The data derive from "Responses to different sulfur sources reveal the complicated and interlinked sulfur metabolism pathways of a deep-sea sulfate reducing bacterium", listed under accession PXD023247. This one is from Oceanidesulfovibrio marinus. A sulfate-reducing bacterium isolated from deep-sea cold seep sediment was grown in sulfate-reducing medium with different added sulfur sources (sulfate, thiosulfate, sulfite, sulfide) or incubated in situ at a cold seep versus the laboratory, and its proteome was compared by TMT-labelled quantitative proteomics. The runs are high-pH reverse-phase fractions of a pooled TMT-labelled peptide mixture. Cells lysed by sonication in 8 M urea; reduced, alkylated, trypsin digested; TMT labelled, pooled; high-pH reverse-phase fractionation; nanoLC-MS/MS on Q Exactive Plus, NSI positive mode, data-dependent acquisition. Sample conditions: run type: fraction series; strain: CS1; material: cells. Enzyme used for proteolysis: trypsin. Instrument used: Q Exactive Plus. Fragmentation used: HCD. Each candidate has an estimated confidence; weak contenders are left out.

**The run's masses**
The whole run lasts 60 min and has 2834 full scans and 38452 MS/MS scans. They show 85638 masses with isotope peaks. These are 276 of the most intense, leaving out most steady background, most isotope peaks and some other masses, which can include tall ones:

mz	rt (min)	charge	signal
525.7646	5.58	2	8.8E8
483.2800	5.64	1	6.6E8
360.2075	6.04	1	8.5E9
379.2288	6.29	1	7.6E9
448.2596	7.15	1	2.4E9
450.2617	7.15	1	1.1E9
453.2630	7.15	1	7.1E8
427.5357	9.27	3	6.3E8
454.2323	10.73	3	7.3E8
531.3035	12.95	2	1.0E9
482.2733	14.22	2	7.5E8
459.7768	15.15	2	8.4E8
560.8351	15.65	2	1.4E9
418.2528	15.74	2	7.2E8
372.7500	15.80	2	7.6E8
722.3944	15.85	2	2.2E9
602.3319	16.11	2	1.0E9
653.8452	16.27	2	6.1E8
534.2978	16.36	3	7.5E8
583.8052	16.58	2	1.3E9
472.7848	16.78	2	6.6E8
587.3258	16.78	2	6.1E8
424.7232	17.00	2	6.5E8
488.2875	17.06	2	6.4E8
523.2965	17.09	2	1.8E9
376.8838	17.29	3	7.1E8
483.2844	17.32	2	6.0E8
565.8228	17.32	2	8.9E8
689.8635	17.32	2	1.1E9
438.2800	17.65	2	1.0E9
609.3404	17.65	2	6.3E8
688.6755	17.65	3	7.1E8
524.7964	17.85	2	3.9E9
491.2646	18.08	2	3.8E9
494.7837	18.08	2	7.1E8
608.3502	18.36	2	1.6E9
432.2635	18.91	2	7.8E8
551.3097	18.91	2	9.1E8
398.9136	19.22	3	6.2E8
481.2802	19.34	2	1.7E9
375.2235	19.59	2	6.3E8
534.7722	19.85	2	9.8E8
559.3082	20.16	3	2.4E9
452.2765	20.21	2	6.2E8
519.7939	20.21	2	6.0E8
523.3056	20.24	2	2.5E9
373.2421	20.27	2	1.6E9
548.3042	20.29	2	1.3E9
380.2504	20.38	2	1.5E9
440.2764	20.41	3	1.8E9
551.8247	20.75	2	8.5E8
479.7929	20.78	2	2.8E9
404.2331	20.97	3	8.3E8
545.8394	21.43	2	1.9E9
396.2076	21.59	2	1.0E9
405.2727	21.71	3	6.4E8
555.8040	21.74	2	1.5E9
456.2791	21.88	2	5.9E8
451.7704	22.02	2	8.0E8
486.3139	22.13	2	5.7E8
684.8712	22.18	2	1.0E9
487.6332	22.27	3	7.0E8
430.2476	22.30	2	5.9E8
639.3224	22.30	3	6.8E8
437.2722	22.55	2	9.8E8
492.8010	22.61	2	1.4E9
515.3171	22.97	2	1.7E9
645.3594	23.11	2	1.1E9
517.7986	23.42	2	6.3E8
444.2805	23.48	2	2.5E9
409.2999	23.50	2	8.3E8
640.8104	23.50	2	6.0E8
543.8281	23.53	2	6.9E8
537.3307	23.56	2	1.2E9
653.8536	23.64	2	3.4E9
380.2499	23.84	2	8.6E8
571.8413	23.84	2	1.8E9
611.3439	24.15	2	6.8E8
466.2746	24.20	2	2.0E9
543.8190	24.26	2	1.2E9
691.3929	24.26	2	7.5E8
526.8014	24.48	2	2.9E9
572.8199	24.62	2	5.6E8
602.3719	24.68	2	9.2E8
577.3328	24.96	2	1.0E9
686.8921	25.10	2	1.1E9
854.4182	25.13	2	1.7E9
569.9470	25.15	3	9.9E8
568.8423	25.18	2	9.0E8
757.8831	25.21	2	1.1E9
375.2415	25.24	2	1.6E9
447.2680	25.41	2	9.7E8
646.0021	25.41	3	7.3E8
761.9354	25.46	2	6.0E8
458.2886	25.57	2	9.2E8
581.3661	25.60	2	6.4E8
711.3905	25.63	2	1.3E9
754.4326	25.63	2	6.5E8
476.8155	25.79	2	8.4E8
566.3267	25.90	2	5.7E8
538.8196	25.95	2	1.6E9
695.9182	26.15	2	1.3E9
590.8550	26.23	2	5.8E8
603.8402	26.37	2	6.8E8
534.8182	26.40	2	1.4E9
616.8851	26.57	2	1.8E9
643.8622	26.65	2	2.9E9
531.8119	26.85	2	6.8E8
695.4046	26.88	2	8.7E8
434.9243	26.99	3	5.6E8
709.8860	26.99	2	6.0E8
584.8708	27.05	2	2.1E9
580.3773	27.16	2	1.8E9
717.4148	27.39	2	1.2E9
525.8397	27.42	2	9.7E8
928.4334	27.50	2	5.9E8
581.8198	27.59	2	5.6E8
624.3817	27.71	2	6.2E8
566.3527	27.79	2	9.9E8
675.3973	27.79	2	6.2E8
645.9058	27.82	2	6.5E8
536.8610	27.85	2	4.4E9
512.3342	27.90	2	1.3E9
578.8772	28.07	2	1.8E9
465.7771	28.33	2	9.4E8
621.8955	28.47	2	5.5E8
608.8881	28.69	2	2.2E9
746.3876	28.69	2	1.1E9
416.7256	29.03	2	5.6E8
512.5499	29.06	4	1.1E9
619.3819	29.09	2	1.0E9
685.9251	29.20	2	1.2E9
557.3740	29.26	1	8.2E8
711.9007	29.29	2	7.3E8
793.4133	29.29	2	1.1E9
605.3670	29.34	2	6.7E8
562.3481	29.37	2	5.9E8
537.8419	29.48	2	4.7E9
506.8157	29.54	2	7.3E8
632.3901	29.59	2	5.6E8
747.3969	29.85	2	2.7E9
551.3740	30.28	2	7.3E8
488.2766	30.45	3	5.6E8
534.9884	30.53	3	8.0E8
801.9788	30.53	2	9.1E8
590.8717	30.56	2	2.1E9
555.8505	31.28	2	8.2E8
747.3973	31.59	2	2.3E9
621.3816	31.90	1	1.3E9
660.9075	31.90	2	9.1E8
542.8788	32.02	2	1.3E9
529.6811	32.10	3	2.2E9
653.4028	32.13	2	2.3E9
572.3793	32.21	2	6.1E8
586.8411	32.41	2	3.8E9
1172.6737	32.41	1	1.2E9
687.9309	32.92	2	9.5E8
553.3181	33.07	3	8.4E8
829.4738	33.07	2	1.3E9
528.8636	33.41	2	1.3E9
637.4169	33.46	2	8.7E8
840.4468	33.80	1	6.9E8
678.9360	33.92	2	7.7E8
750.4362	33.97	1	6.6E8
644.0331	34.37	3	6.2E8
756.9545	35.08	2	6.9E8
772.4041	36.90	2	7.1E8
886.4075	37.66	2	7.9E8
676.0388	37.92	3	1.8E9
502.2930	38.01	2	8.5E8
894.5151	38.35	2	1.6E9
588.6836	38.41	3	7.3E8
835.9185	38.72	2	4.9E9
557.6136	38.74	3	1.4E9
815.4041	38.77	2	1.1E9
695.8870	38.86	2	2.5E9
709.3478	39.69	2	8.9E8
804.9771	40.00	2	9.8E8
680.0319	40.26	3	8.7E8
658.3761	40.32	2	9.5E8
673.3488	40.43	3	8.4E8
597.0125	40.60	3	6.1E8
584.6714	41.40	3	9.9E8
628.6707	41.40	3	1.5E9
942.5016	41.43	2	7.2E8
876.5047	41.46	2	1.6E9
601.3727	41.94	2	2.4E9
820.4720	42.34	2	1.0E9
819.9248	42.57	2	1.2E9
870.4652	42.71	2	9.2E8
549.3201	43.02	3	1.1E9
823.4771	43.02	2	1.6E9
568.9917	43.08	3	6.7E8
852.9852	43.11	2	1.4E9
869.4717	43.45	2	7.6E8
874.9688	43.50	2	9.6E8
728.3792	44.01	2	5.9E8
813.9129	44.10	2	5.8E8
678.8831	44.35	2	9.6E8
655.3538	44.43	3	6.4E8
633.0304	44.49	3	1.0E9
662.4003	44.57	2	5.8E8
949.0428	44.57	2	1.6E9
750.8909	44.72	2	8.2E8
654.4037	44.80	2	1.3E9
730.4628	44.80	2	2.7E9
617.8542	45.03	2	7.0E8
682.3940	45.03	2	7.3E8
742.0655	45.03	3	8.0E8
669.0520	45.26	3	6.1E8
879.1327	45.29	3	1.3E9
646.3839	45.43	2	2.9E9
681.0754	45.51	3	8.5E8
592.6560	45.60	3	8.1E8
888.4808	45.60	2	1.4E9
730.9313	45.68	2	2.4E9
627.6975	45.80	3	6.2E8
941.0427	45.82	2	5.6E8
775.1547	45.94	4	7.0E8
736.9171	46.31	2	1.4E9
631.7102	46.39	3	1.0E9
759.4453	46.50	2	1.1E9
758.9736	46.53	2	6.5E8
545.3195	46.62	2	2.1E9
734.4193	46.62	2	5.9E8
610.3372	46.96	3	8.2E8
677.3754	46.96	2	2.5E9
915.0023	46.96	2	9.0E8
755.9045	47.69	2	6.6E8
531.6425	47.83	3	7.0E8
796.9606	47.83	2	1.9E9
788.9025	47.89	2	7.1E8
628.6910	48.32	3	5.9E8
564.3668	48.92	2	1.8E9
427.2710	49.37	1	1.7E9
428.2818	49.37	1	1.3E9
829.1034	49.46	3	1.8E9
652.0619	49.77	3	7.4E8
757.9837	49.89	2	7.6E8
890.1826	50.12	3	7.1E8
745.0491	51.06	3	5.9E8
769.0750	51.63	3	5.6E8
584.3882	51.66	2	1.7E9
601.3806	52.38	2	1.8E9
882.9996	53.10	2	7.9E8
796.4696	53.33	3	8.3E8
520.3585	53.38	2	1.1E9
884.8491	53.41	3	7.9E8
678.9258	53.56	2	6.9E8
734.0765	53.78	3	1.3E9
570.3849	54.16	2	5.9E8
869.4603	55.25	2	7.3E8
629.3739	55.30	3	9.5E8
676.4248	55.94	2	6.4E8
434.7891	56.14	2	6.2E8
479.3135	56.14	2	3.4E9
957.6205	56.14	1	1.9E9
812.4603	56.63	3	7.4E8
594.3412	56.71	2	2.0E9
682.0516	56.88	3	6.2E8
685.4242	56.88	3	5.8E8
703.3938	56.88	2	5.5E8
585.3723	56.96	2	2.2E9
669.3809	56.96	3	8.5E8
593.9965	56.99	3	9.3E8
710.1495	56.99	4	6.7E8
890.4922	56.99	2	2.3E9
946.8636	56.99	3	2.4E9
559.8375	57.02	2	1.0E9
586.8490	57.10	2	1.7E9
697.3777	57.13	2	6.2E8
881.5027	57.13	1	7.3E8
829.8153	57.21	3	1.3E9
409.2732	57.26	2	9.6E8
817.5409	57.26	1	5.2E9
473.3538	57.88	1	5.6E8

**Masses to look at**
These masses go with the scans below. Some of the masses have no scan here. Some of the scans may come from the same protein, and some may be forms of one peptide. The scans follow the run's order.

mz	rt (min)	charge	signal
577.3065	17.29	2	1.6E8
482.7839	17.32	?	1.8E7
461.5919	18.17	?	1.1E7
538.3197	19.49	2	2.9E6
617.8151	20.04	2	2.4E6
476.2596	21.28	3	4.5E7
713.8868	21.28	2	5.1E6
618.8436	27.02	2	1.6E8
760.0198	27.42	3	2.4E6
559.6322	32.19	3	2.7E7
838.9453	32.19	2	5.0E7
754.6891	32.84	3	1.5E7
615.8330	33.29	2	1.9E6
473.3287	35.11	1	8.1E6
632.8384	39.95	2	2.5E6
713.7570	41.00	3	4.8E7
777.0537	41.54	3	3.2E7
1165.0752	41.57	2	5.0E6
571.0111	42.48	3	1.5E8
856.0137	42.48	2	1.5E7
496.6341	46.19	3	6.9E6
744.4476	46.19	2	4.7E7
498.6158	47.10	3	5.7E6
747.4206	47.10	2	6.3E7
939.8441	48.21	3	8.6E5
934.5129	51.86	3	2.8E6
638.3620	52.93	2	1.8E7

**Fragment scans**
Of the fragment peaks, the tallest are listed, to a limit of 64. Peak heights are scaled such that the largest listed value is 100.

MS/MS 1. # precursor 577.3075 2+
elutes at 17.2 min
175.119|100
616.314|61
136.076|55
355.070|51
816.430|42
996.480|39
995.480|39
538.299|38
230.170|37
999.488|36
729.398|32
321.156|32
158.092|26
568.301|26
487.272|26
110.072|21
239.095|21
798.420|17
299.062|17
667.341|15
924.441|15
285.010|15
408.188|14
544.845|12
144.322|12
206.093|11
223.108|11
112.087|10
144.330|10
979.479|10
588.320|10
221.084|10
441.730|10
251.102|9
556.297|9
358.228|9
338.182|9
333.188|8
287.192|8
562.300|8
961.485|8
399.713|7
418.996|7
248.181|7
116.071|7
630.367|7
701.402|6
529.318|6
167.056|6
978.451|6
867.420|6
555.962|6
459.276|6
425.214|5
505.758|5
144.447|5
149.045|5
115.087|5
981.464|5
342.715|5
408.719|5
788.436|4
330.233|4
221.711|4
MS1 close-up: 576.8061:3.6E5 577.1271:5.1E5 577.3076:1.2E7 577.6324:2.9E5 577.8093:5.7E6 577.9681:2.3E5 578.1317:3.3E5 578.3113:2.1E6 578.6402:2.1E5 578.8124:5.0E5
Identified fragments: [(175.119, "y1"), (338.182, "y2"), (425.214, "y3"), (538.299, "y4"), (667.341, "y5"), (867.420, "y7"), (287.192, "b1"), (358.228, "b2"), (487.272, "b3"), (616.314, "b4"), (729.398, "b5"), (816.430, "b6"), (158.092, "y1-NH3"), (321.156, "y2-NH3"), (408.188, "y3-NH3"), (798.420, "b6-H2O"), (961.485, "b7-H2O"), (330.233, "a2"), (459.276, "a3"), (588.320, "a4"), (701.402, "a5"), (788.436, "a6"), (568.301, "precursor-H2O^2"), (223.108, "SY-CO internal"), (251.102, "SY internal"), (112.087, "R-NH3 immonium"), (136.076, "Y immonium"), (230.170, "cleaved tag")]
Best match: [+229.1629]-GAEELSYR 0.99
From: 3-phosphoshikimate 1-carboxyvinyltransferase (E8L03_09665, A0ABX6NGL2)

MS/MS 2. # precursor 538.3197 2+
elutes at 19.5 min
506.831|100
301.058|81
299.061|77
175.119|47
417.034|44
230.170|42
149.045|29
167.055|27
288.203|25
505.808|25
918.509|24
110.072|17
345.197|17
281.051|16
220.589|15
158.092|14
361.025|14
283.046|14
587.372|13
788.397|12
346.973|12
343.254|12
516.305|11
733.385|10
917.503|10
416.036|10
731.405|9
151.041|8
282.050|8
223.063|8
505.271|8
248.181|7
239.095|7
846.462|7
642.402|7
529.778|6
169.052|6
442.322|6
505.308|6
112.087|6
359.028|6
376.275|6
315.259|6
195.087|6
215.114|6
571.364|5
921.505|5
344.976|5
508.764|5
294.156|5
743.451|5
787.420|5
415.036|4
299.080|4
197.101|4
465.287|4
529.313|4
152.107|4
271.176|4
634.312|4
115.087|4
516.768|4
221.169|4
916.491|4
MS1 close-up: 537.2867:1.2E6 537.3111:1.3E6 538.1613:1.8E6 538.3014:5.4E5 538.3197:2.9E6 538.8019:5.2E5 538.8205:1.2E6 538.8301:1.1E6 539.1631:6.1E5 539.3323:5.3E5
Identified fragments: [(175.119, "y1"), (505.271, "y5"), (634.312, "y6"), (733.385, "y7"), (343.254, "b1"), (442.322, "b2"), (571.364, "b3"), (642.402, "b4"), (743.451, "b5"), (158.092, "y1-NH3"), (215.114, "y2-NH3"), (315.259, "a1"), (529.313, "precursor-H2O^2"), (112.087, "R-NH3 immonium"), (230.170, "cleaved tag")]
Best match: [+229.1629]-LVEATTGR 0.90
From: FlgO domain-containing protein (DQK91_11880, A0A6P1ZJI6)

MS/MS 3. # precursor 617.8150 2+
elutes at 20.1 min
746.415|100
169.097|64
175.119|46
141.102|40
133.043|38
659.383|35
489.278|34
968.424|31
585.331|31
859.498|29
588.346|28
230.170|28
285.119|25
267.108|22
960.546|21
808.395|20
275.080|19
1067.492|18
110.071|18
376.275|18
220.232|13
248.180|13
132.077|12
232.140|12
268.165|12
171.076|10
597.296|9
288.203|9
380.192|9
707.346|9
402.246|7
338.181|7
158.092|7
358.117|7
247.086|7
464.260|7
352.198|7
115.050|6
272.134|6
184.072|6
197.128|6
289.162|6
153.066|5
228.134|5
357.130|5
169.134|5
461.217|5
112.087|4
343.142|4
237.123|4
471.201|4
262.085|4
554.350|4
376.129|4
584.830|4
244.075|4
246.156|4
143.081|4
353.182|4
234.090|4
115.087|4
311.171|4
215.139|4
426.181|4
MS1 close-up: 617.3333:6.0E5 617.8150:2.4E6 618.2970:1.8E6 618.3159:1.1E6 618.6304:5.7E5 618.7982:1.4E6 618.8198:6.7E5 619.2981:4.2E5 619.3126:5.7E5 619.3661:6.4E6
Identified fragments: [(175.119, "y1"), (289.162, "y2"), (402.246, "y3"), (489.278, "y4"), (588.346, "y5"), (659.383, "y6"), (746.415, "y7"), (859.498, "y8"), (960.546, "y9"), (115.050, "b2"), (275.080, "b3"), (376.129, "b4"), (158.092, "y1-NH3"), (272.134, "y2-NH3"), (358.117, "b4-H2O"), (471.201, "b5-H2O"), (247.086, "a3"), (112.087, "R-NH3 immonium"), (133.043, "C(cam) immonium")]
Best match: GGC[+57.0215]TLSAVSINR 0.99
From: PPM-type phosphatase domain-containing protein (E8L03_11380, A0ABX6NHG9)

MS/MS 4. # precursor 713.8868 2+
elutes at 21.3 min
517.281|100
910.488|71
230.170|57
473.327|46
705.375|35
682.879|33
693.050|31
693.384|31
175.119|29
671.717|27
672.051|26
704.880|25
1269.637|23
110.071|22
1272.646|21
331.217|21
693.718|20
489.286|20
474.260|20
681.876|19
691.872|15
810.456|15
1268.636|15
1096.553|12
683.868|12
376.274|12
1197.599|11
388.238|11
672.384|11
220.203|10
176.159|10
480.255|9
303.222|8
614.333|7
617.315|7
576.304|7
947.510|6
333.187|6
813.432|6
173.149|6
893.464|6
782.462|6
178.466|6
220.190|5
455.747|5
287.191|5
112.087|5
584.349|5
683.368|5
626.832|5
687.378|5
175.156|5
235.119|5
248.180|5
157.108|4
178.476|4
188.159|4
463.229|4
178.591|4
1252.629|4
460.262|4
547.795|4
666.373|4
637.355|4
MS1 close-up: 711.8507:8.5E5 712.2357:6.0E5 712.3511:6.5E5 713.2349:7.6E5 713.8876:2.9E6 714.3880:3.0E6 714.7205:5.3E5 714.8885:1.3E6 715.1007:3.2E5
Identified fragments: [(175.119, "y1"), (333.187, "y3"), (480.255, "y4"), (617.315, "y5"), (813.432, "y7"), (910.488, "y8"), (455.747, "y8^2"), (1096.553, "y10"), (331.217, "b1"), (388.238, "b2"), (517.281, "b3"), (614.333, "b4"), (810.456, "b6"), (947.510, "b7"), (474.260, "b7^2"), (547.795, "b8^2"), (576.304, "b9^2"), (626.832, "b10^2"), (157.108, "y1-H2O"), (463.229, "y4-NH3"), (893.464, "y8-NH3"), (303.222, "a1"), (489.286, "a3"), (782.462, "a6"), (704.880, "precursor-H2O^2"), (705.375, "precursor-NH3^2"), (110.071, "H immonium"), (112.087, "R-NH3 immonium"), (230.170, "cleaved tag")]
Best match: [+229.1629]-TGEPPVHFGTR 0.99
From: biotin carboxylase (DQK91_13285, A0A6P1ZGI6)

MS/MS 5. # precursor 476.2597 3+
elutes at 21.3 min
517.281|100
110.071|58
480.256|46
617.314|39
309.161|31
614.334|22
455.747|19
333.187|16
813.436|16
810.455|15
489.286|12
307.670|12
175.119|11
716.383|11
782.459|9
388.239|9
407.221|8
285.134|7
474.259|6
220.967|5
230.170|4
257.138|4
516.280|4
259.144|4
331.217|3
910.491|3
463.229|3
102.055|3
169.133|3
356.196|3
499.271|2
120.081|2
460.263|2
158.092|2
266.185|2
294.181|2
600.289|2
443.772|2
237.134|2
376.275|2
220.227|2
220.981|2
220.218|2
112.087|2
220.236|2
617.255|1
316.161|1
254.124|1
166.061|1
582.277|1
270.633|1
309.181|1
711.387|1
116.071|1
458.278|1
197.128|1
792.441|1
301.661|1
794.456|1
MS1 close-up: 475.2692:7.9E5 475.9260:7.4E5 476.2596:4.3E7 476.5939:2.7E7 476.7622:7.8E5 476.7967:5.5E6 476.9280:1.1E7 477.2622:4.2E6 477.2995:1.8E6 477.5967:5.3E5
Same neutral mass as scan 4, in a different charge state and at about the same time. The peaks in common include scan 4's b7^2, y1, y3, y4, y5, y7, y8 and y8^2.
Identified fragments: [(175.119, "y1"), (333.187, "y3"), (480.256, "y4"), (617.314, "y5"), (309.161, "y5^2"), (716.383, "y6"), (813.436, "y7"), (407.221, "y7^2"), (910.491, "y8"), (455.747, "y8^2"), (331.217, "b1"), (388.239, "b2"), (517.281, "b3"), (614.334, "b4"), (711.387, "b5"), (810.455, "b6"), (474.259, "b7^2"), (158.092, "y1-NH3"), (316.161, "y3-NH3"), (463.229, "y4-NH3"), (600.289, "y5-NH3"), (499.271, "b3-H2O"), (792.441, "b6-H2O"), (489.286, "a3"), (782.459, "a6"), (169.133, "PV-CO internal"), (197.128, "PV internal"), (237.134, "VH internal"), (257.138, "HF-CO internal"), (285.134, "HF internal"), (294.181, "PPV internal"), (102.055, "E immonium"), (110.071, "H immonium"), (112.087, "R-NH3 immonium"), (120.081, "F immonium"), (230.170, "cleaved tag")]
Best match: [+229.1629]-TGEPPVHFGTR 0.99
From: biotin carboxylase (DQK91_13285, A0A6P1ZGI6)

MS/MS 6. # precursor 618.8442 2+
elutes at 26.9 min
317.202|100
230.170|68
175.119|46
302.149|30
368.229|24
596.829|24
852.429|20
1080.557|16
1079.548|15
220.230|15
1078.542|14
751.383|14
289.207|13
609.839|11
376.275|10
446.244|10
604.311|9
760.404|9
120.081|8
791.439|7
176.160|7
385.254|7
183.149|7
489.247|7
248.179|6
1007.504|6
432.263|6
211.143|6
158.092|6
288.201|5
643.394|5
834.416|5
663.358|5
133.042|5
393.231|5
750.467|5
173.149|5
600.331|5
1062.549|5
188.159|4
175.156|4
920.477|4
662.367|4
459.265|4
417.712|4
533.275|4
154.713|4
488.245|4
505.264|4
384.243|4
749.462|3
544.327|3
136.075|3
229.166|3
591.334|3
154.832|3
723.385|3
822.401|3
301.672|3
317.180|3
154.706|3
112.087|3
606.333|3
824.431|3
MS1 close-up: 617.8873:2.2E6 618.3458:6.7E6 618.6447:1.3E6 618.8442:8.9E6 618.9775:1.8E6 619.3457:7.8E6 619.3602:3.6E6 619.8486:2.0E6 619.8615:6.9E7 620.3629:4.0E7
Identified fragments: [(175.119, "y1"), (288.201, "y2"), (385.254, "y3"), (791.439, "y7"), (920.477, "y8"), (317.202, "b1"), (446.244, "b2"), (533.275, "b3"), (604.311, "b4"), (751.383, "b5"), (852.429, "b6"), (158.092, "y1-NH3"), (368.229, "y3-NH3"), (834.416, "b6-H2O"), (289.207, "a1"), (723.385, "a5"), (824.431, "a6"), (609.839, "precursor-H2O^2"), (183.149, "PL-CO internal"), (211.143, "PL internal"), (112.087, "R-NH3 immonium"), (120.081, "F immonium"), (230.170, "cleaved tag")]
Best match: [+229.1629]-SESAFTPLR 0.99
From: ArsR family transcriptional regulator (DQK91_17480, A0A6P1ZC63)

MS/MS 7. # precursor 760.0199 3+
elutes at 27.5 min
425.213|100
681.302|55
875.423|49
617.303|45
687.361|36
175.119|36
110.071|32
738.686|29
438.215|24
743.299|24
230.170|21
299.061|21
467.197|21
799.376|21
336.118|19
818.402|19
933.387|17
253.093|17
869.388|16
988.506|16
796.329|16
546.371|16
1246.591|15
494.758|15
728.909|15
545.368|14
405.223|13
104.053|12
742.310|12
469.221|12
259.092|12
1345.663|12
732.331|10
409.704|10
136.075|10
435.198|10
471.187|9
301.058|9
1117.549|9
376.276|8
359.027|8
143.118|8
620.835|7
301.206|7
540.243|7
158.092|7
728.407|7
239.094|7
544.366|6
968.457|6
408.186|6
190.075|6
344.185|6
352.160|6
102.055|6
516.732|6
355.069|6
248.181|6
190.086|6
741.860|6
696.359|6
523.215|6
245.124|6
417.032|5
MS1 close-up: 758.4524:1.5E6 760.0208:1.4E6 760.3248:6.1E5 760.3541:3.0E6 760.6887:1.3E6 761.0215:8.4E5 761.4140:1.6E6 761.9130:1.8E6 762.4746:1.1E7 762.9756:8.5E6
Identified fragments: [(175.119, "y1"), (469.221, "y3"), (681.302, "y5"), (796.329, "y6"), (933.387, "y7"), (467.197, "y7^2"), (516.732, "y8^2"), (301.206, "b1"), (687.361, "b7"), (818.402, "b8"), (875.423, "b9"), (988.506, "b10"), (1117.549, "b11"), (1246.591, "b12"), (1345.663, "b13"), (741.860, "b14^2"), (799.376, "b15^2"), (158.092, "y1-NH3"), (405.223, "y3-CH4SO"), (617.303, "y5-CH4SO"), (732.331, "y6-CH4SO"), (869.388, "y7-CH4SO"), (435.198, "y7-CH4SO^2"), (968.457, "y8-CH4SO"), (738.686, "precursor-CH4SO^3"), (253.093, "HD internal"), (259.092, "EE internal"), (352.160, "VHD internal"), (102.055, "E immonium"), (104.053, "M immonium"), (110.071, "H immonium"), (230.170, "cleaved tag")]
Best match: [+229.1629]-ASAGGGGMGIEEVHDPDM[+15.9949]FR 0.99
From: biotin carboxylase (DQK91_13285, A0A6P1ZGI6)

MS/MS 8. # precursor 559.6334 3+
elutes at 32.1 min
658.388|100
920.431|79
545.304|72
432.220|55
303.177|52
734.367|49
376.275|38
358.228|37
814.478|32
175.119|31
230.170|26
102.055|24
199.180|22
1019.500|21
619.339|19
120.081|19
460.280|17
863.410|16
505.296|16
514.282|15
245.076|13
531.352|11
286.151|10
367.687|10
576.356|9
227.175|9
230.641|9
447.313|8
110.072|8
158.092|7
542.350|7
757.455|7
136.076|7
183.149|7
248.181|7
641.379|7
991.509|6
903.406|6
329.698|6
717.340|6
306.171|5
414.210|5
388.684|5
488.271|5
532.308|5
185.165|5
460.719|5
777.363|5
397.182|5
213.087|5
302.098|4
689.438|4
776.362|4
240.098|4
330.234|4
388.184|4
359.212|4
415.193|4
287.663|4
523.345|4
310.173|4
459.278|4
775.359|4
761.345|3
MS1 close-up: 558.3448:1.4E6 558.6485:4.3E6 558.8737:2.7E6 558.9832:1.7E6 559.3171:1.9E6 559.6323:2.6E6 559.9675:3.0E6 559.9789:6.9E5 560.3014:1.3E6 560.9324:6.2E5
Identified fragments: [(175.119, "y1"), (303.177, "y2"), (432.220, "y3"), (545.304, "y4"), (658.388, "y5"), (329.698, "y5^2"), (757.455, "y6"), (814.478, "y7"), (358.228, "b1"), (505.296, "b2"), (619.339, "b3"), (734.367, "b4"), (863.410, "b5"), (920.431, "b6"), (1019.500, "b7"), (158.092, "y1-NH3"), (286.151, "y2-NH3"), (414.210, "y3-H2O"), (415.193, "y3-NH3"), (488.271, "b2-NH3"), (717.340, "b4-NH3"), (903.406, "b6-NH3"), (330.234, "a1"), (991.509, "a7"), (199.180, "LI-CO internal"), (227.175, "LI internal"), (245.076, "DE internal"), (302.098, "DEG internal"), (102.055, "E immonium"), (120.081, "F immonium"), (230.170, "cleaved tag")]
Best match: [+229.1629]-QFNDEGVLIEQR 0.99
From: biotin carboxylase (DQK91_13285, A0A6P1ZGI6)

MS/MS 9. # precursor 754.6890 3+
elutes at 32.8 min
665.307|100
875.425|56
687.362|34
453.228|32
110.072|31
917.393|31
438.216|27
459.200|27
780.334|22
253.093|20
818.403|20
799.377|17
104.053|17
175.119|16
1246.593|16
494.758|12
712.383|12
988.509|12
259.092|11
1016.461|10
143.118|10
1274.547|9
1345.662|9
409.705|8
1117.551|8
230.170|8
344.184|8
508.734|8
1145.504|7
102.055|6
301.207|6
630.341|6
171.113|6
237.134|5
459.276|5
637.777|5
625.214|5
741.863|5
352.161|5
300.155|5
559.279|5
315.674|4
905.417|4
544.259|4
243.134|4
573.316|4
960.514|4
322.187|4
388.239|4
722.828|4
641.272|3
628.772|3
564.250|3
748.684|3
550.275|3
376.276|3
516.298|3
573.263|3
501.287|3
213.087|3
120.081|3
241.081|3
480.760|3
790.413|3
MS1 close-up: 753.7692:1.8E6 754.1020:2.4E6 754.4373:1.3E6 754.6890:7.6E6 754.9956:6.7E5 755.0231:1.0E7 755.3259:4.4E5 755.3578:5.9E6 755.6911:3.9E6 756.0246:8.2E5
Relative to scan 7, this peptide measures about 15.99 Da lighter. The peaks in common include scan 7's b9, b10, b11, b12, b13, b14^2, b15^2 and y1. Shifted by that mass, divided by the ion's charge: scan 7's y3 to 453.228, y5 to 665.307, y6 to 780.334, y7 to 917.393, y7^2 to 459.200.
Identified fragments: [(175.119, "y1"), (322.187, "y2"), (453.228, "y3"), (665.307, "y5"), (780.334, "y6"), (917.393, "y7"), (459.200, "y7^2"), (1016.461, "y8"), (508.734, "y8^2"), (1145.504, "y9"), (1274.547, "y10"), (637.777, "y10^2"), (722.828, "y12^2"), (301.207, "b1"), (388.239, "b2"), (459.276, "b3"), (516.298, "b4"), (573.316, "b5"), (630.341, "b6"), (687.362, "b7"), (818.403, "b8"), (875.425, "b9"), (988.509, "b10"), (1117.551, "b11"), (1246.593, "b12"), (1345.662, "b13"), (741.863, "b14^2"), (799.377, "b15^2"), (905.417, "b17^2"), (564.250, "y9-H2O^2"), (628.772, "y10-H2O^2"), (790.413, "a8"), (960.514, "a10"), (748.684, "precursor-H2O^3"), (143.118, "GI-CO internal"), (171.113, "GI internal"), (213.087, "DP internal"), (237.134, "VH internal"), (241.081, "EE-H2O internal"), (243.134, "IE internal"), (253.093, "HD internal"), (259.092, "EE internal"), (300.155, "GIE internal"), (352.161, "VHD internal"), (102.055, "E immonium"), (104.053, "M immonium"), (110.072, "H immonium"), (120.081, "F immonium"), (230.170, "cleaved tag")]
Best match: [+229.1629]-ASAGGGGMGIEEVHDPDMFR 0.99
From: biotin carboxylase (DQK91_13285, A0A6P1ZGI6)

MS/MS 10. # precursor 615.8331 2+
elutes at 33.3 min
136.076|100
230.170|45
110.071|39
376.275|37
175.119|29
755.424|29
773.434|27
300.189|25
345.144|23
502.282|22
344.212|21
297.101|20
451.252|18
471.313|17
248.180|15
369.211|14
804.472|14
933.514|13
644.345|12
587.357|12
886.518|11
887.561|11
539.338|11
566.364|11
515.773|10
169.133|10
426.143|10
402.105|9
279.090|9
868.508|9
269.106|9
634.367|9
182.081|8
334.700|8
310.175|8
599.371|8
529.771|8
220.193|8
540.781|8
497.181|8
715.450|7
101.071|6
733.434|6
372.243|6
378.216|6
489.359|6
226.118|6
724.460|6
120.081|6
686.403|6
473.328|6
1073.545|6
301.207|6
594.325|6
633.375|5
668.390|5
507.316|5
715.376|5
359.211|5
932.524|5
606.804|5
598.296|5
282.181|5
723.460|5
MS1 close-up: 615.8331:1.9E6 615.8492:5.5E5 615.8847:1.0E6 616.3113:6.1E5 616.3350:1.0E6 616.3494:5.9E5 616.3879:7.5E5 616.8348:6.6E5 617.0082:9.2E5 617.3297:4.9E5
Identified fragments: [(182.081, "y1"), (345.144, "y2"), (301.207, "b1"), (372.243, "b2"), (471.313, "b3"), (599.371, "b4"), (686.403, "b5"), (773.434, "b6"), (886.518, "b7"), (668.390, "b5-H2O"), (755.424, "b6-H2O"), (868.508, "b7-H2O"), (101.071, "Q immonium"), (136.076, "Y immonium"), (230.170, "cleaved tag")]
Best match: [+229.1629]-AAVQSSIYY 0.99
From: PPM-type phosphatase domain-containing protein (E8L03_11380, A0ABX6NHG9)

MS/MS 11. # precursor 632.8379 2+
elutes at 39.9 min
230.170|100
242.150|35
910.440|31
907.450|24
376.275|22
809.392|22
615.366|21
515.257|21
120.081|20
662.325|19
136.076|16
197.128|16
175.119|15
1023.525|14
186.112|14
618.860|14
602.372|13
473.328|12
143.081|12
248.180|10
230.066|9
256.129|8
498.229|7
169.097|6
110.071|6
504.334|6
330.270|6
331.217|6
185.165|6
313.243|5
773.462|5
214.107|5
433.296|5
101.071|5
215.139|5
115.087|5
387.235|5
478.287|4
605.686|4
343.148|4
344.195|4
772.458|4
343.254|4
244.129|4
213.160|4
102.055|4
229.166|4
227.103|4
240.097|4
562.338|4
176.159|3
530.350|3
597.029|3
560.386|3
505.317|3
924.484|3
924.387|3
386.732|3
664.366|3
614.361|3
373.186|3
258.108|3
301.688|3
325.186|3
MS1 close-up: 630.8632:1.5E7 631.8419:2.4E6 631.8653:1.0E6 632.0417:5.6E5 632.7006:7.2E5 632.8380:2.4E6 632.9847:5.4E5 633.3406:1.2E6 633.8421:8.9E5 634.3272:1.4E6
Identified fragments: [(175.119, "y1"), (515.257, "y4"), (662.325, "y5"), (809.392, "y6"), (910.440, "y7"), (1023.525, "y8"), (143.081, "b2"), (242.150, "b3"), (498.229, "y4-NH3"), (115.087, "a2"), (102.055, "E immonium"), (120.081, "F immonium")]
Best match: AAVLTFFPNER 0.99
From: PPM-type phosphatase domain-containing protein (E8L03_11380, A0ABX6NHG9)

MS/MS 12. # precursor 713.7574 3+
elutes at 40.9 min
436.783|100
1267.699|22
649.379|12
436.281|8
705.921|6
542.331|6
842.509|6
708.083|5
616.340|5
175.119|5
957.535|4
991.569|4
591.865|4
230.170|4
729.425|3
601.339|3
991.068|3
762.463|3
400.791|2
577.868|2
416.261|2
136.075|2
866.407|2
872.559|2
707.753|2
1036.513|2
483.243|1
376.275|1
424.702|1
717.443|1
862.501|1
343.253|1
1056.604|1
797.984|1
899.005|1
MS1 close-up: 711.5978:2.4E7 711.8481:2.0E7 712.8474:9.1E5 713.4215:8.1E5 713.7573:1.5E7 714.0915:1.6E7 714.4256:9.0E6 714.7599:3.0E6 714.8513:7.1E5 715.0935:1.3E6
Identified fragments: [(175.119, "y1"), (416.261, "y3"), (616.340, "y5"), (729.425, "y6"), (842.509, "y7"), (957.535, "y8"), (1056.604, "y9"), (1267.699, "y11"), (899.005, "y14^2"), (343.253, "b1"), (872.559, "b4"), (436.783, "b4^2"), (542.331, "b6^2"), (591.865, "b7^2"), (649.379, "b8^2"), (705.921, "b9^2"), (762.463, "b10^2"), (797.984, "b11^2"), (862.501, "b12^2"), (707.753, "precursor-H2O^3"), (708.083, "precursor-NH3^3"), (230.170, "cleaved tag")]
Best match: [+229.1629]-IK[+229.1629]GDPNVDLIAEQIR 0.99
From: biotin carboxylase (DQK91_13285, A0A6P1ZGI6)

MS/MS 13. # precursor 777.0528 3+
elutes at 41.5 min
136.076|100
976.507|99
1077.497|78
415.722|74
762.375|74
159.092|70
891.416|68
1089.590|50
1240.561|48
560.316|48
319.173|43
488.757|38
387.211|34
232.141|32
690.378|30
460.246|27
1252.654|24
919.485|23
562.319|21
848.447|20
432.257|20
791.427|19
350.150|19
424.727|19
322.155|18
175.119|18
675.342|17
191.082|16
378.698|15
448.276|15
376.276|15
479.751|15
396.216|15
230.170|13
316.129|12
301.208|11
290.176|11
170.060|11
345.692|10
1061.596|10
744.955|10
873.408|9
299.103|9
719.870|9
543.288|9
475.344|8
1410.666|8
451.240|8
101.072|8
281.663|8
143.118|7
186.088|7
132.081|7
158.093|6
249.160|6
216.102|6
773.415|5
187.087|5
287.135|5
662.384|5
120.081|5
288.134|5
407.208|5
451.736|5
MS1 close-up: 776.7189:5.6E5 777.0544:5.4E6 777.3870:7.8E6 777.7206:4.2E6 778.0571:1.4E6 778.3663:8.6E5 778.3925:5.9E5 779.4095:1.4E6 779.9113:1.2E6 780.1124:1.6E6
Identified fragments: [(175.119, "y1"), (232.141, "y2"), (319.173, "y3"), (432.257, "y4"), (560.316, "y5"), (675.342, "y6"), (762.375, "y7"), (891.416, "y8"), (1077.497, "y9"), (1240.561, "y10"), (1410.666, "y12"), (301.208, "b1"), (448.276, "b2"), (562.319, "b3"), (690.378, "b4"), (791.427, "b5"), (848.447, "b6"), (919.485, "b7"), (976.507, "b8"), (1089.590, "b9"), (1252.654, "b10"), (158.093, "y1-NH3"), (543.288, "y5-NH3"), (873.408, "y8-H2O"), (773.415, "b5-H2O"), (662.384, "a4"), (1061.596, "a9"), (186.088, "GAG internal"), (287.135, "QTG internal"), (288.134, "WE-CO internal"), (316.129, "WE internal"), (322.155, "YW-CO internal"), (350.150, "YW internal"), (101.072, "Q immonium"), (120.081, "F immonium"), (136.076, "Y immonium"), (159.092, "W immonium"), (230.170, "cleaved tag")]
Best match: [+229.1629]-AFNQTGAGLYWESDQLSGR 0.99
From: 3-phosphoshikimate 1-carboxyvinyltransferase (E8L03_09665, A0ABX6NGL2)

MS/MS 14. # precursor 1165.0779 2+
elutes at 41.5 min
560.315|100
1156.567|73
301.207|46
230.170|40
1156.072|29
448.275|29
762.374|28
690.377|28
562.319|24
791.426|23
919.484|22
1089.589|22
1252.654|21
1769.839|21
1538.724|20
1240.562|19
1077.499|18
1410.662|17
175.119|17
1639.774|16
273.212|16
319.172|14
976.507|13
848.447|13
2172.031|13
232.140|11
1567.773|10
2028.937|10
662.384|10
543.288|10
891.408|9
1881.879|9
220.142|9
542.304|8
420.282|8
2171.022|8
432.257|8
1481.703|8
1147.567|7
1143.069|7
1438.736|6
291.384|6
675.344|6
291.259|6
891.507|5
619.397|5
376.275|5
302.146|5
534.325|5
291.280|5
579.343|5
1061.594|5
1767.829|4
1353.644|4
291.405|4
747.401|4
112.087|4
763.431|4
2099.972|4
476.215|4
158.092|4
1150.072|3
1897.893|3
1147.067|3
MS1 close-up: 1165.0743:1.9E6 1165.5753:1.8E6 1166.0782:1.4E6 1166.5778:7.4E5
The same neutral mass as scan 13, at another charge and at about the same time. The peaks in common include that scan's y3, y4, y5, y6, y7, y9, y10 and y12.
Identified fragments: [(175.119, "y1"), (232.140, "y2"), (319.172, "y3"), (432.257, "y4"), (560.315, "y5"), (675.344, "y6"), (762.374, "y7"), (1077.499, "y9"), (1240.562, "y10"), (1353.644, "y11"), (1410.662, "y12"), (1481.703, "y13"), (1538.724, "y14"), (1639.774, "y15"), (1767.829, "y16"), (1881.879, "y17"), (2028.937, "y18"), (301.207, "b1"), (448.275, "b2"), (562.319, "b3"), (690.377, "b4"), (791.426, "b5"), (848.447, "b6"), (919.484, "b7"), (976.507, "b8"), (1089.589, "b9"), (1252.654, "b10"), (1438.736, "b11"), (1567.773, "b12"), (1769.839, "b14"), (1897.893, "b15"), (158.092, "y1-NH3"), (302.146, "y3-NH3"), (542.304, "y5-H2O"), (543.288, "y5-NH3"), (273.212, "a1"), (420.282, "a2"), (534.325, "a3"), (662.384, "a4"), (763.431, "a5"), (1061.594, "a9"), (1156.072, "precursor-H2O^2"), (1156.567, "precursor-NH3^2"), (112.087, "R-NH3 immonium"), (230.170, "cleaved tag")]
Best match: [+229.1629]-AFNQTGAGLYWESDQLSGR 0.99
From: 3-phosphoshikimate 1-carboxyvinyltransferase (E8L03_09665, A0ABX6NGL2)

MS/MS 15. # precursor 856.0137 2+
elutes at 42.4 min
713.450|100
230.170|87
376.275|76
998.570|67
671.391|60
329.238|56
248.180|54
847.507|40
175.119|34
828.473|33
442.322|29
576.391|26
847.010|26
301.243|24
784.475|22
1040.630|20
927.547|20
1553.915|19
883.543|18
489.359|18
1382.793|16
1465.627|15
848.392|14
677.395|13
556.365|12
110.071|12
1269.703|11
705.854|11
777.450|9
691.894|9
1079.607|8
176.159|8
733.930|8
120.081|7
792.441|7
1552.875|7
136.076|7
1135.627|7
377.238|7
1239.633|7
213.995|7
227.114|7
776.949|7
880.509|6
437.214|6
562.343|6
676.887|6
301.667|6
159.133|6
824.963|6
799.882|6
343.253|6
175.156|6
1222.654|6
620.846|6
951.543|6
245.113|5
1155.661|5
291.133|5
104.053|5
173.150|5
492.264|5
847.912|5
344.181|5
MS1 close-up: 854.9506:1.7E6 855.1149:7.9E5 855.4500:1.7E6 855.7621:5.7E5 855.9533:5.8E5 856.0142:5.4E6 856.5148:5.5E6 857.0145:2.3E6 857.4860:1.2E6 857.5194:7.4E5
Identified fragments: [(376.275, "y1"), (489.359, "y2"), (576.391, "y3"), (713.450, "y4"), (828.473, "y5"), (927.547, "y6"), (1040.630, "y7"), (1155.661, "y8"), (1269.703, "y9"), (1382.793, "y10"), (691.894, "y10^2"), (329.238, "b1"), (442.322, "b2"), (556.365, "b3"), (671.391, "b4"), (784.475, "b5"), (883.543, "b6"), (998.570, "b7"), (1135.627, "b8"), (1222.654, "b9"), (301.243, "a1"), (847.010, "precursor-H2O^2"), (110.071, "H immonium"), (230.170, "cleaved tag"), (847.507, "precursor-H2O^2 M+1")]
Best match: [+229.1629]-VLNDIVDHSLK[+229.1629] 0.99
From: biotin carboxylase (DQK91_13285, A0A6P1ZGI6)

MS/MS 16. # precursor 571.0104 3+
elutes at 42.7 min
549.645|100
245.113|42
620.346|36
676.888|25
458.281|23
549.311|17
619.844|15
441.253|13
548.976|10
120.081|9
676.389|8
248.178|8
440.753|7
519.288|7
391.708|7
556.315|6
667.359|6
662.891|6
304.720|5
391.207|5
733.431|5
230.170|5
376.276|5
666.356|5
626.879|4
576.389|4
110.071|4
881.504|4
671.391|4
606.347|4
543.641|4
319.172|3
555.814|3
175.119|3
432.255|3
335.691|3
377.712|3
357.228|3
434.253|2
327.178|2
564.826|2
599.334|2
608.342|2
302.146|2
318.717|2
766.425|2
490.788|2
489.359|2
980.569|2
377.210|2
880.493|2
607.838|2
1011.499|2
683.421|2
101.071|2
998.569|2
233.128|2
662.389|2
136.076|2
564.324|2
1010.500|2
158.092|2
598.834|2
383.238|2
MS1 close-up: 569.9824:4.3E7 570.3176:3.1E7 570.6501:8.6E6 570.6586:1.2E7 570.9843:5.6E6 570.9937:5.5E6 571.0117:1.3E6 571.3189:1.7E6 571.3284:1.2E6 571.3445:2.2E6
The same neutral mass as scan 15, in a different charge state and at about the same time. Shared peaks include scan 15's b4, b7, y1, y2 and y3.
Identified fragments: [(376.276, "y1"), (489.359, "y2"), (576.389, "y3"), (357.228, "y4^2"), (671.391, "b4"), (998.569, "b7"), (110.071, "H immonium"), (230.170, "cleaved tag")]
Best match: [+229.1629]-VLNDIVDHSLK[+229.1629] 0.90
From: biotin carboxylase (DQK91_13285, A0A6P1ZGI6)

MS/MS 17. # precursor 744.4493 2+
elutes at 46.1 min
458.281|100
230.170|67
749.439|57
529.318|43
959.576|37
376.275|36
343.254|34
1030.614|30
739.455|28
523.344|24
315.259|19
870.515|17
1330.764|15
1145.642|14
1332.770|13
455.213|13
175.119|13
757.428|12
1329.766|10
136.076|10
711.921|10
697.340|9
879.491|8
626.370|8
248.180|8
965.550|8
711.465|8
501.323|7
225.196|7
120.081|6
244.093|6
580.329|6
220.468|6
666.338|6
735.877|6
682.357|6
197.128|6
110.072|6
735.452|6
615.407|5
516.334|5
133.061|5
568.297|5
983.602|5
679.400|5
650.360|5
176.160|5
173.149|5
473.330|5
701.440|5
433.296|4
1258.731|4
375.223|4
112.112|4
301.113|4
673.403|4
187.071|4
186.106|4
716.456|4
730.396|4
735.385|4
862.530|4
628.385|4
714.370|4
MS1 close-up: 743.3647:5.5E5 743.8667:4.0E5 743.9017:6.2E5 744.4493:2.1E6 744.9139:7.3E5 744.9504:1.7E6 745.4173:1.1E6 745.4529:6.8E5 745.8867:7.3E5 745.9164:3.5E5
Identified fragments: [(376.275, "y1"), (523.344, "y2"), (749.439, "y4"), (375.223, "y4^2"), (862.530, "y5"), (959.576, "y6"), (1030.614, "y7"), (1145.642, "y8"), (343.254, "b1"), (458.281, "b2"), (529.318, "b3"), (626.370, "b4"), (739.455, "b5"), (965.550, "b7"), (315.259, "a1"), (501.323, "a3"), (187.071, "DA internal"), (120.081, "F immonium"), (230.170, "cleaved tag")]
Best match: [+229.1629]-IDAPLPEFK[+229.1629] 0.99
From: PPM-type phosphatase domain-containing protein (E8L03_11380, A0ABX6NHG9)

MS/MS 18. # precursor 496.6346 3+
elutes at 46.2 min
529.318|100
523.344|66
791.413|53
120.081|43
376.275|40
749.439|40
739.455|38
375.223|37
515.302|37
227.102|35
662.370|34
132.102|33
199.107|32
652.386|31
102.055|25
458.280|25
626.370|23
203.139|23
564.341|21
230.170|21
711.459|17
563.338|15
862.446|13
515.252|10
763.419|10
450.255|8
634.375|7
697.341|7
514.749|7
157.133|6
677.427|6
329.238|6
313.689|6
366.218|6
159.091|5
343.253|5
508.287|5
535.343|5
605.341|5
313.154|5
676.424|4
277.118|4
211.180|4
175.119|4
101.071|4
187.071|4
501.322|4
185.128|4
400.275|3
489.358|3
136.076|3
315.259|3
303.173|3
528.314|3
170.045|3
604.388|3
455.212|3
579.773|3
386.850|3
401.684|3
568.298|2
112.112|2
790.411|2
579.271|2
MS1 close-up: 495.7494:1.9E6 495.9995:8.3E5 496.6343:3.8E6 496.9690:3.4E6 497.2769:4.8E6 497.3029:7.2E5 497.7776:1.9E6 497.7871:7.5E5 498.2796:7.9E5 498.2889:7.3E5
The same neutral mass as scan 17, at another charge and at about the same time. Recurring here: scan 17's b2, b3, b4, b5, y1, y2, y4 and y4^2.
Identified fragments: [(376.275, "y1"), (523.344, "y2"), (652.386, "y3"), (749.439, "y4"), (375.223, "y4^2"), (343.253, "b1"), (458.280, "b2"), (529.318, "b3"), (626.370, "b4"), (739.455, "b5"), (634.375, "y3-H2O"), (366.218, "y4-H2O^2"), (315.259, "a1"), (501.322, "a3"), (711.459, "a5"), (187.071, "DA internal"), (199.107, "PE-CO internal"), (227.102, "PE internal"), (277.118, "EF internal"), (102.055, "E immonium"), (120.081, "F immonium"), (230.170, "cleaved tag")]
Best match: [+229.1629]-IDAPLPEFK[+229.1629] 0.99
From: PPM-type phosphatase domain-containing protein (E8L03_11380, A0ABX6NHG9)

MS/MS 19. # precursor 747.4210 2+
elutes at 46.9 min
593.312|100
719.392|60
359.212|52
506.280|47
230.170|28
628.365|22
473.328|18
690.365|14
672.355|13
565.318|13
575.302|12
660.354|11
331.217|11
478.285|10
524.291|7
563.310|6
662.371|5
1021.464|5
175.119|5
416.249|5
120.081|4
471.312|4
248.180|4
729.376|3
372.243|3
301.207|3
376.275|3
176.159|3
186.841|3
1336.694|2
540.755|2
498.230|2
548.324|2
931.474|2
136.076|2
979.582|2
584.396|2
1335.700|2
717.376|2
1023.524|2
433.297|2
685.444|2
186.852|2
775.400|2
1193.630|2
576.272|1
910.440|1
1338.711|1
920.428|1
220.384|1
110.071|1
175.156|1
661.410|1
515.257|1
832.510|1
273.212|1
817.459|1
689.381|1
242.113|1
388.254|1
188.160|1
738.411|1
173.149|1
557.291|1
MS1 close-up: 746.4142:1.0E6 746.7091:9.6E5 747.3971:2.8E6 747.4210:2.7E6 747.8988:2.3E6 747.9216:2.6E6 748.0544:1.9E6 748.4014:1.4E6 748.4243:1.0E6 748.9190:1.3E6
Relative to scan 11, this peptide measures about 229.17 Da heavier. The peaks in common include that scan's y1, y4, y7 and y8. Shifted by that mass: that scan's b2 to 372.243, b3 to 471.312.
Identified fragments: [(175.119, "y1"), (515.257, "y4"), (910.440, "y7"), (1023.524, "y8"), (1193.630, "y10"), (301.207, "b1"), (372.243, "b2"), (471.312, "b3"), (584.396, "b4"), (685.444, "b5"), (832.510, "b6"), (979.582, "b7"), (498.230, "y4-NH3"), (273.212, "a1"), (738.411, "precursor-H2O^2"), (120.081, "F immonium"), (230.170, "cleaved tag")]
Best match: [+229.1629]-AAVLTFFPNER 0.90
From: PPM-type phosphatase domain-containing protein (E8L03_11380, A0ABX6NHG9)
Probably mixed in: [+229.1629]-WFPDMDPK[+229.1629], 2+, precursor 747.40. Ions: y1 376.275, y2 473.328, y4 719.392, b4 775.400, y6 931.474, b6 1021.464

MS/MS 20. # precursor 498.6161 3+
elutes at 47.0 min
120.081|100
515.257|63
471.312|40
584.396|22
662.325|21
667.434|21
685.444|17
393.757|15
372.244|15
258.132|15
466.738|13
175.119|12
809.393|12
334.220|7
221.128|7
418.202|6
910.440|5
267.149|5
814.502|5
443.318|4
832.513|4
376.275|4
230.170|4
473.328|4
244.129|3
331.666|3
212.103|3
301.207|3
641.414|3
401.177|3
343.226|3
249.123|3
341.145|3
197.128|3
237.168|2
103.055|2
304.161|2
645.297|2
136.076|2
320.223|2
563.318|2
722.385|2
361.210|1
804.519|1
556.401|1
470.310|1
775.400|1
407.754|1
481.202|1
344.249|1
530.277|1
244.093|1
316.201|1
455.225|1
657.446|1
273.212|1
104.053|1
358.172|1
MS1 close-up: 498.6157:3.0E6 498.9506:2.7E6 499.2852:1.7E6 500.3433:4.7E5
The same neutral mass as scan 19, in a different charge state and at about the same time. Recurring here: that scan's b2, b3, b4, b5, b6, y1, y4 and y7.
Identified fragments: [(175.119, "y1"), (304.161, "y2"), (418.202, "y3"), (515.257, "y4"), (258.132, "y4^2"), (662.325, "y5"), (331.666, "y5^2"), (809.393, "y6"), (910.440, "y7"), (301.207, "b1"), (372.244, "b2"), (471.312, "b3"), (584.396, "b4"), (685.444, "b5"), (832.513, "b6"), (401.177, "y3-NH3"), (645.297, "y5-NH3"), (667.434, "b5-H2O"), (814.502, "b6-H2O"), (273.212, "a1"), (344.249, "a2"), (443.318, "a3"), (556.401, "a4"), (657.446, "a5"), (804.519, "a6"), (212.103, "PN internal"), (221.128, "TF-CO internal"), (244.093, "NE internal"), (249.123, "TF internal"), (341.145, "PNE internal"), (120.081, "F immonium"), (230.170, "cleaved tag")]
Best match: [+229.1629]-AAVLTFFPNER 0.99
From: PPM-type phosphatase domain-containing protein (E8L03_11380, A0ABX6NHG9)

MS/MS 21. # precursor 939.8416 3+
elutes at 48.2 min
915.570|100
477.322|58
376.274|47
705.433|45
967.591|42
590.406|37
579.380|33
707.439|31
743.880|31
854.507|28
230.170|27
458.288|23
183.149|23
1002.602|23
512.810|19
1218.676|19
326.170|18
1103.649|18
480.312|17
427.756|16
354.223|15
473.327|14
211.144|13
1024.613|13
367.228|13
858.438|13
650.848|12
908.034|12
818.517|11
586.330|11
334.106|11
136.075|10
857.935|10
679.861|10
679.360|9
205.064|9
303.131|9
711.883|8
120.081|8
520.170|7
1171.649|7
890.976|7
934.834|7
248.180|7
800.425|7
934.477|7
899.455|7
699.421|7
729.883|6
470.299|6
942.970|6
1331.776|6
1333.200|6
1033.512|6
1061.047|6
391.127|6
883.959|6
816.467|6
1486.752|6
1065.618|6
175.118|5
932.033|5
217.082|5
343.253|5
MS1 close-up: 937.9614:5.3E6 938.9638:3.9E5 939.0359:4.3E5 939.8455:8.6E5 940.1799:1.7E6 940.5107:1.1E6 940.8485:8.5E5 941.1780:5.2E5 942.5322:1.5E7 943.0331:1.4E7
Identified fragments: [(376.274, "y1"), (477.322, "y2"), (590.406, "y3"), (705.433, "y4"), (818.517, "y5"), (915.570, "y6"), (458.288, "y6^2"), (1002.602, "y7"), (1103.649, "y8"), (1218.676, "y9"), (367.228, "b1"), (480.312, "b2"), (579.380, "b3"), (707.439, "b4"), (354.223, "b4^2"), (854.507, "b5"), (427.756, "b5^2"), (967.591, "b6"), (1024.613, "b7"), (512.810, "b7^2"), (1171.649, "b8"), (586.330, "b8^2"), (650.848, "b9^2"), (679.360, "b10^2"), (1486.752, "b11"), (743.880, "b11^2"), (800.425, "b12^2"), (857.935, "b13^2"), (899.455, "b14-H2O^2"), (942.970, "b15-H2O^2"), (183.149, "PI-CO internal"), (205.064, "GM[+15.9949] internal"), (211.144, "PI internal"), (217.082, "DT internal"), (326.170, "PID internal"), (334.106, "GM[+15.9949]E internal"), (391.127, "GM[+15.9949]EG internal"), (120.081, "F immonium"), (230.170, "cleaved tag"), (679.861, "b10^2 M+1"), (858.438, "b13^2 M+1")]
Best match: [+229.1629]-HLVQFIGM[+15.9949]EGELDTSPIDITK[+229.1629] 0.99
From: PPM-type phosphatase domain-containing protein (E8L03_11380, A0ABX6NHG9)

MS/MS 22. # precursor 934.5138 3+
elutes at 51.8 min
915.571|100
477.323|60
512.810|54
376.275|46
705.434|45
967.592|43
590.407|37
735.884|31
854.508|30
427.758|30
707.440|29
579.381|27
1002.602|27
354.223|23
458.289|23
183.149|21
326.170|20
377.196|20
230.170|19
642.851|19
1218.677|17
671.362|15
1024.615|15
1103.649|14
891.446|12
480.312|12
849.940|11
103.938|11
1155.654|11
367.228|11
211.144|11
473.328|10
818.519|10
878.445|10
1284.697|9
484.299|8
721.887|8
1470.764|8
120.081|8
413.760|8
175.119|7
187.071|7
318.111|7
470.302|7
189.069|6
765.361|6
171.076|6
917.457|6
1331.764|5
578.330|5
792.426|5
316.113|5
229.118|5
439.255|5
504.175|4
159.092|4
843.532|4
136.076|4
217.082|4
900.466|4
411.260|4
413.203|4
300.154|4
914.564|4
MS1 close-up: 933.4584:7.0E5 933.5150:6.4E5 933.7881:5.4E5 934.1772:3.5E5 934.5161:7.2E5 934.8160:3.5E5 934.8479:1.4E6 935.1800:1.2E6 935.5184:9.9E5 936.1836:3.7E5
Compared with scan 21, this peptide measures about 15.98 Da lighter. Shared peaks include scan 21's y3, y4, y5, y6, y6^2, y7, y8 and y9. Moved by the same mass, divided by the ion's charge: that scan's b8 to 1155.654, b8^2 to 578.330, b9^2 to 642.851, b10^2 to 671.362, b11 to 1470.764.
Identified fragments: [(376.275, "y1"), (477.323, "y2"), (590.407, "y3"), (705.434, "y4"), (818.519, "y5"), (915.571, "y6"), (458.289, "y6^2"), (1002.602, "y7"), (1103.649, "y8"), (1218.677, "y9"), (1331.764, "y10"), (367.228, "b1"), (480.312, "b2"), (579.381, "b3"), (707.440, "b4"), (354.223, "b4^2"), (854.508, "b5"), (427.758, "b5^2"), (967.592, "b6"), (484.299, "b6^2"), (1024.615, "b7"), (512.810, "b7^2"), (1155.654, "b8"), (578.330, "b8^2"), (1284.697, "b9"), (642.851, "b9^2"), (671.362, "b10^2"), (1470.764, "b11"), (735.884, "b11^2"), (792.426, "b12^2"), (849.940, "b13^2"), (900.466, "b14^2"), (183.149, "PI-CO internal"), (187.071, "EG internal"), (189.069, "GM internal"), (211.144, "PI internal"), (217.082, "DT internal"), (229.118, "LD internal"), (300.154, "GEL internal"), (316.113, "EGE internal"), (318.111, "GME internal"), (326.170, "PID internal"), (413.203, "SPID internal"), (439.255, "PIDI internal"), (120.081, "F immonium"), (230.170, "cleaved tag")]
Best match: [+229.1629]-HLVQFIGMEGELDTSPIDITK[+229.1629] 0.99
From: PPM-type phosphatase domain-containing protein (E8L03_11380, A0ABX6NHG9)

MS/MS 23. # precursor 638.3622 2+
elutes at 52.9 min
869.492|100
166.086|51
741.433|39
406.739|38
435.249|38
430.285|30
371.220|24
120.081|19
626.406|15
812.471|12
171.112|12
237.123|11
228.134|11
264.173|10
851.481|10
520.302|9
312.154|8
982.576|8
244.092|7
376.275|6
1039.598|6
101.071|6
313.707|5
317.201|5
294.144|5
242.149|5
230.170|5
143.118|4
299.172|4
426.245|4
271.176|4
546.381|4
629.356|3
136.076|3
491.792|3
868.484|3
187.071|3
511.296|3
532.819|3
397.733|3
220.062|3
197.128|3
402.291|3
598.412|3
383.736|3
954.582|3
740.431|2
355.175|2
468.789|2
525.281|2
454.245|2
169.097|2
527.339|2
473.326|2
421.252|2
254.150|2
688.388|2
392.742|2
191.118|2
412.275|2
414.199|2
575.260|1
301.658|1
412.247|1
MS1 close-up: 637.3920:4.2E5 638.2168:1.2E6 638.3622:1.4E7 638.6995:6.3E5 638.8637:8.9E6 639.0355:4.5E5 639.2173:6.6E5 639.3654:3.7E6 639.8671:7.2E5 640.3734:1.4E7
Identified fragments: [(166.086, "y1"), (237.123, "y2"), (294.144, "y3"), (317.201, "b1"), (430.285, "b2"), (527.339, "b3"), (626.406, "b4"), (741.433, "b5"), (812.471, "b6"), (869.492, "b7"), (982.576, "b8"), (1039.598, "b9"), (412.275, "b2-H2O"), (851.481, "b7-H2O"), (402.291, "a2"), (598.412, "a4"), (954.582, "a8"), (629.356, "precursor-H2O^2"), (143.118, "GL-CO internal"), (171.112, "GL internal"), (187.071, "DA internal"), (197.128, "PV internal"), (228.134, "GLG internal"), (242.149, "AGL internal"), (244.092, "DAG internal"), (299.172, "AGLG internal"), (312.154, "PVD internal"), (120.081, "F immonium"), (230.170, "cleaved tag")]
Best match: [+229.1629]-SLPVDAGLGAF 0.99
From: 3-phosphoshikimate 1-carboxyvinyltransferase (E8L03_09665, A0ABX6NGL2)

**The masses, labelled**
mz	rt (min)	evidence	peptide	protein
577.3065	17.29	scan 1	[+229.1629]-GAEELSYR	3-phosphoshikimate 1-carboxyvinyltransferase (A0ABX6NGL2)
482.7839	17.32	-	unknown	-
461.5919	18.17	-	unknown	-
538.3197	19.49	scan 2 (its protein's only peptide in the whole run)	[+229.1629]-LVEATTGR	FlgO domain-containing protein (A0A6P1ZJI6) (rests on one peptide)
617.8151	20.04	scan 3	GGC[+57.0215]TLSAVSINR	PPM-type phosphatase domain-containing protein (A0ABX6NHG9)
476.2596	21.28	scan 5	[+229.1629]-TGEPPVHFGTR	biotin carboxylase (A0A6P1ZGI6)
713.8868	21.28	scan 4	[+229.1629]-TGEPPVHFGTR	biotin carboxylase (A0A6P1ZGI6)
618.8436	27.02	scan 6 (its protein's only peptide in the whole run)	[+229.1629]-SESAFTPLR	ArsR family transcriptional regulator (A0A6P1ZC63) (rests on one peptide)
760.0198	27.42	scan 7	[+229.1629]-ASAGGGGMGIEEVHDPDM[+15.9949]FR	biotin carboxylase (A0A6P1ZGI6)
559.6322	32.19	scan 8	[+229.1629]-QFNDEGVLIEQR	biotin carboxylase (A0A6P1ZGI6)
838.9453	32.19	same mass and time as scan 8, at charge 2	[+229.1629]-QFNDEGVLIEQR	biotin carboxylase (A0A6P1ZGI6)
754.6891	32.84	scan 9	[+229.1629]-ASAGGGGMGIEEVHDPDMFR	biotin carboxylase (A0A6P1ZGI6)
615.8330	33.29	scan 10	[+229.1629]-AAVQSSIYY	PPM-type phosphatase domain-containing protein (A0ABX6NHG9)
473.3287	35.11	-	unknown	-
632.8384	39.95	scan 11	AAVLTFFPNER	PPM-type phosphatase domain-containing protein (A0ABX6NHG9)
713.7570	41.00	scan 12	[+229.1629]-IK[+229.1629]GDPNVDLIAEQIR	biotin carboxylase (A0A6P1ZGI6)
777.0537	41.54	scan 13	[+229.1629]-AFNQTGAGLYWESDQLSGR	3-phosphoshikimate 1-carboxyvinyltransferase (A0ABX6NGL2)
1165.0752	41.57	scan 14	[+229.1629]-AFNQTGAGLYWESDQLSGR	3-phosphoshikimate 1-carboxyvinyltransferase (A0ABX6NGL2)
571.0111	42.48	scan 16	[+229.1629]-VLNDIVDHSLK[+229.1629]	biotin carboxylase (A0A6P1ZGI6)
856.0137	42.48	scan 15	[+229.1629]-VLNDIVDHSLK[+229.1629]	biotin carboxylase (A0A6P1ZGI6)
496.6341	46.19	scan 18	[+229.1629]-IDAPLPEFK[+229.1629]	PPM-type phosphatase domain-containing protein (A0ABX6NHG9)
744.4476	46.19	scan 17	[+229.1629]-IDAPLPEFK[+229.1629]	PPM-type phosphatase domain-containing protein (A0ABX6NHG9)
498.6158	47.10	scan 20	[+229.1629]-AAVLTFFPNER	PPM-type phosphatase domain-containing protein (A0ABX6NHG9)
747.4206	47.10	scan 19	[+229.1629]-AAVLTFFPNER	PPM-type phosphatase domain-containing protein (A0ABX6NHG9)
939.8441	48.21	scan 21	[+229.1629]-HLVQFIGM[+15.9949]EGELDTSPIDITK[+229.1629]	PPM-type phosphatase domain-containing protein (A0ABX6NHG9)
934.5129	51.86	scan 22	[+229.1629]-HLVQFIGMEGELDTSPIDITK[+229.1629]	PPM-type phosphatase domain-containing protein (A0ABX6NHG9)
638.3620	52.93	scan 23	[+229.1629]-SLPVDAGLGAF	3-phosphoshikimate 1-carboxyvinyltransferase (A0ABX6NGL2)

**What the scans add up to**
- Scans 1, 13, 14 and 23: 3 peptides of 3-phosphoshikimate 1-carboxyvinyltransferase (E8L03_09665, A0ABX6NGL2). These scans cover residues 161-187 and 342-352 of its 562 residues.
- Scans 3, 10, 11, 17, 18, 19, 20, 21 and 22: 5 peptides of PPM-type phosphatase domain-containing protein (E8L03_11380, A0ABX6NHG9). These scans cover residues 6-14, 49-59, 125-136 and 178-207 of its 361 residues.
- Scans 4, 5, 7, 8, 9, 12, 15 and 16: 5 peptides of biotin carboxylase (DQK91_13285, A0A6P1ZGI6). These scans cover residues 174-193, 206-217, 233-243, 276-286 and 331-345 of its 472 residues.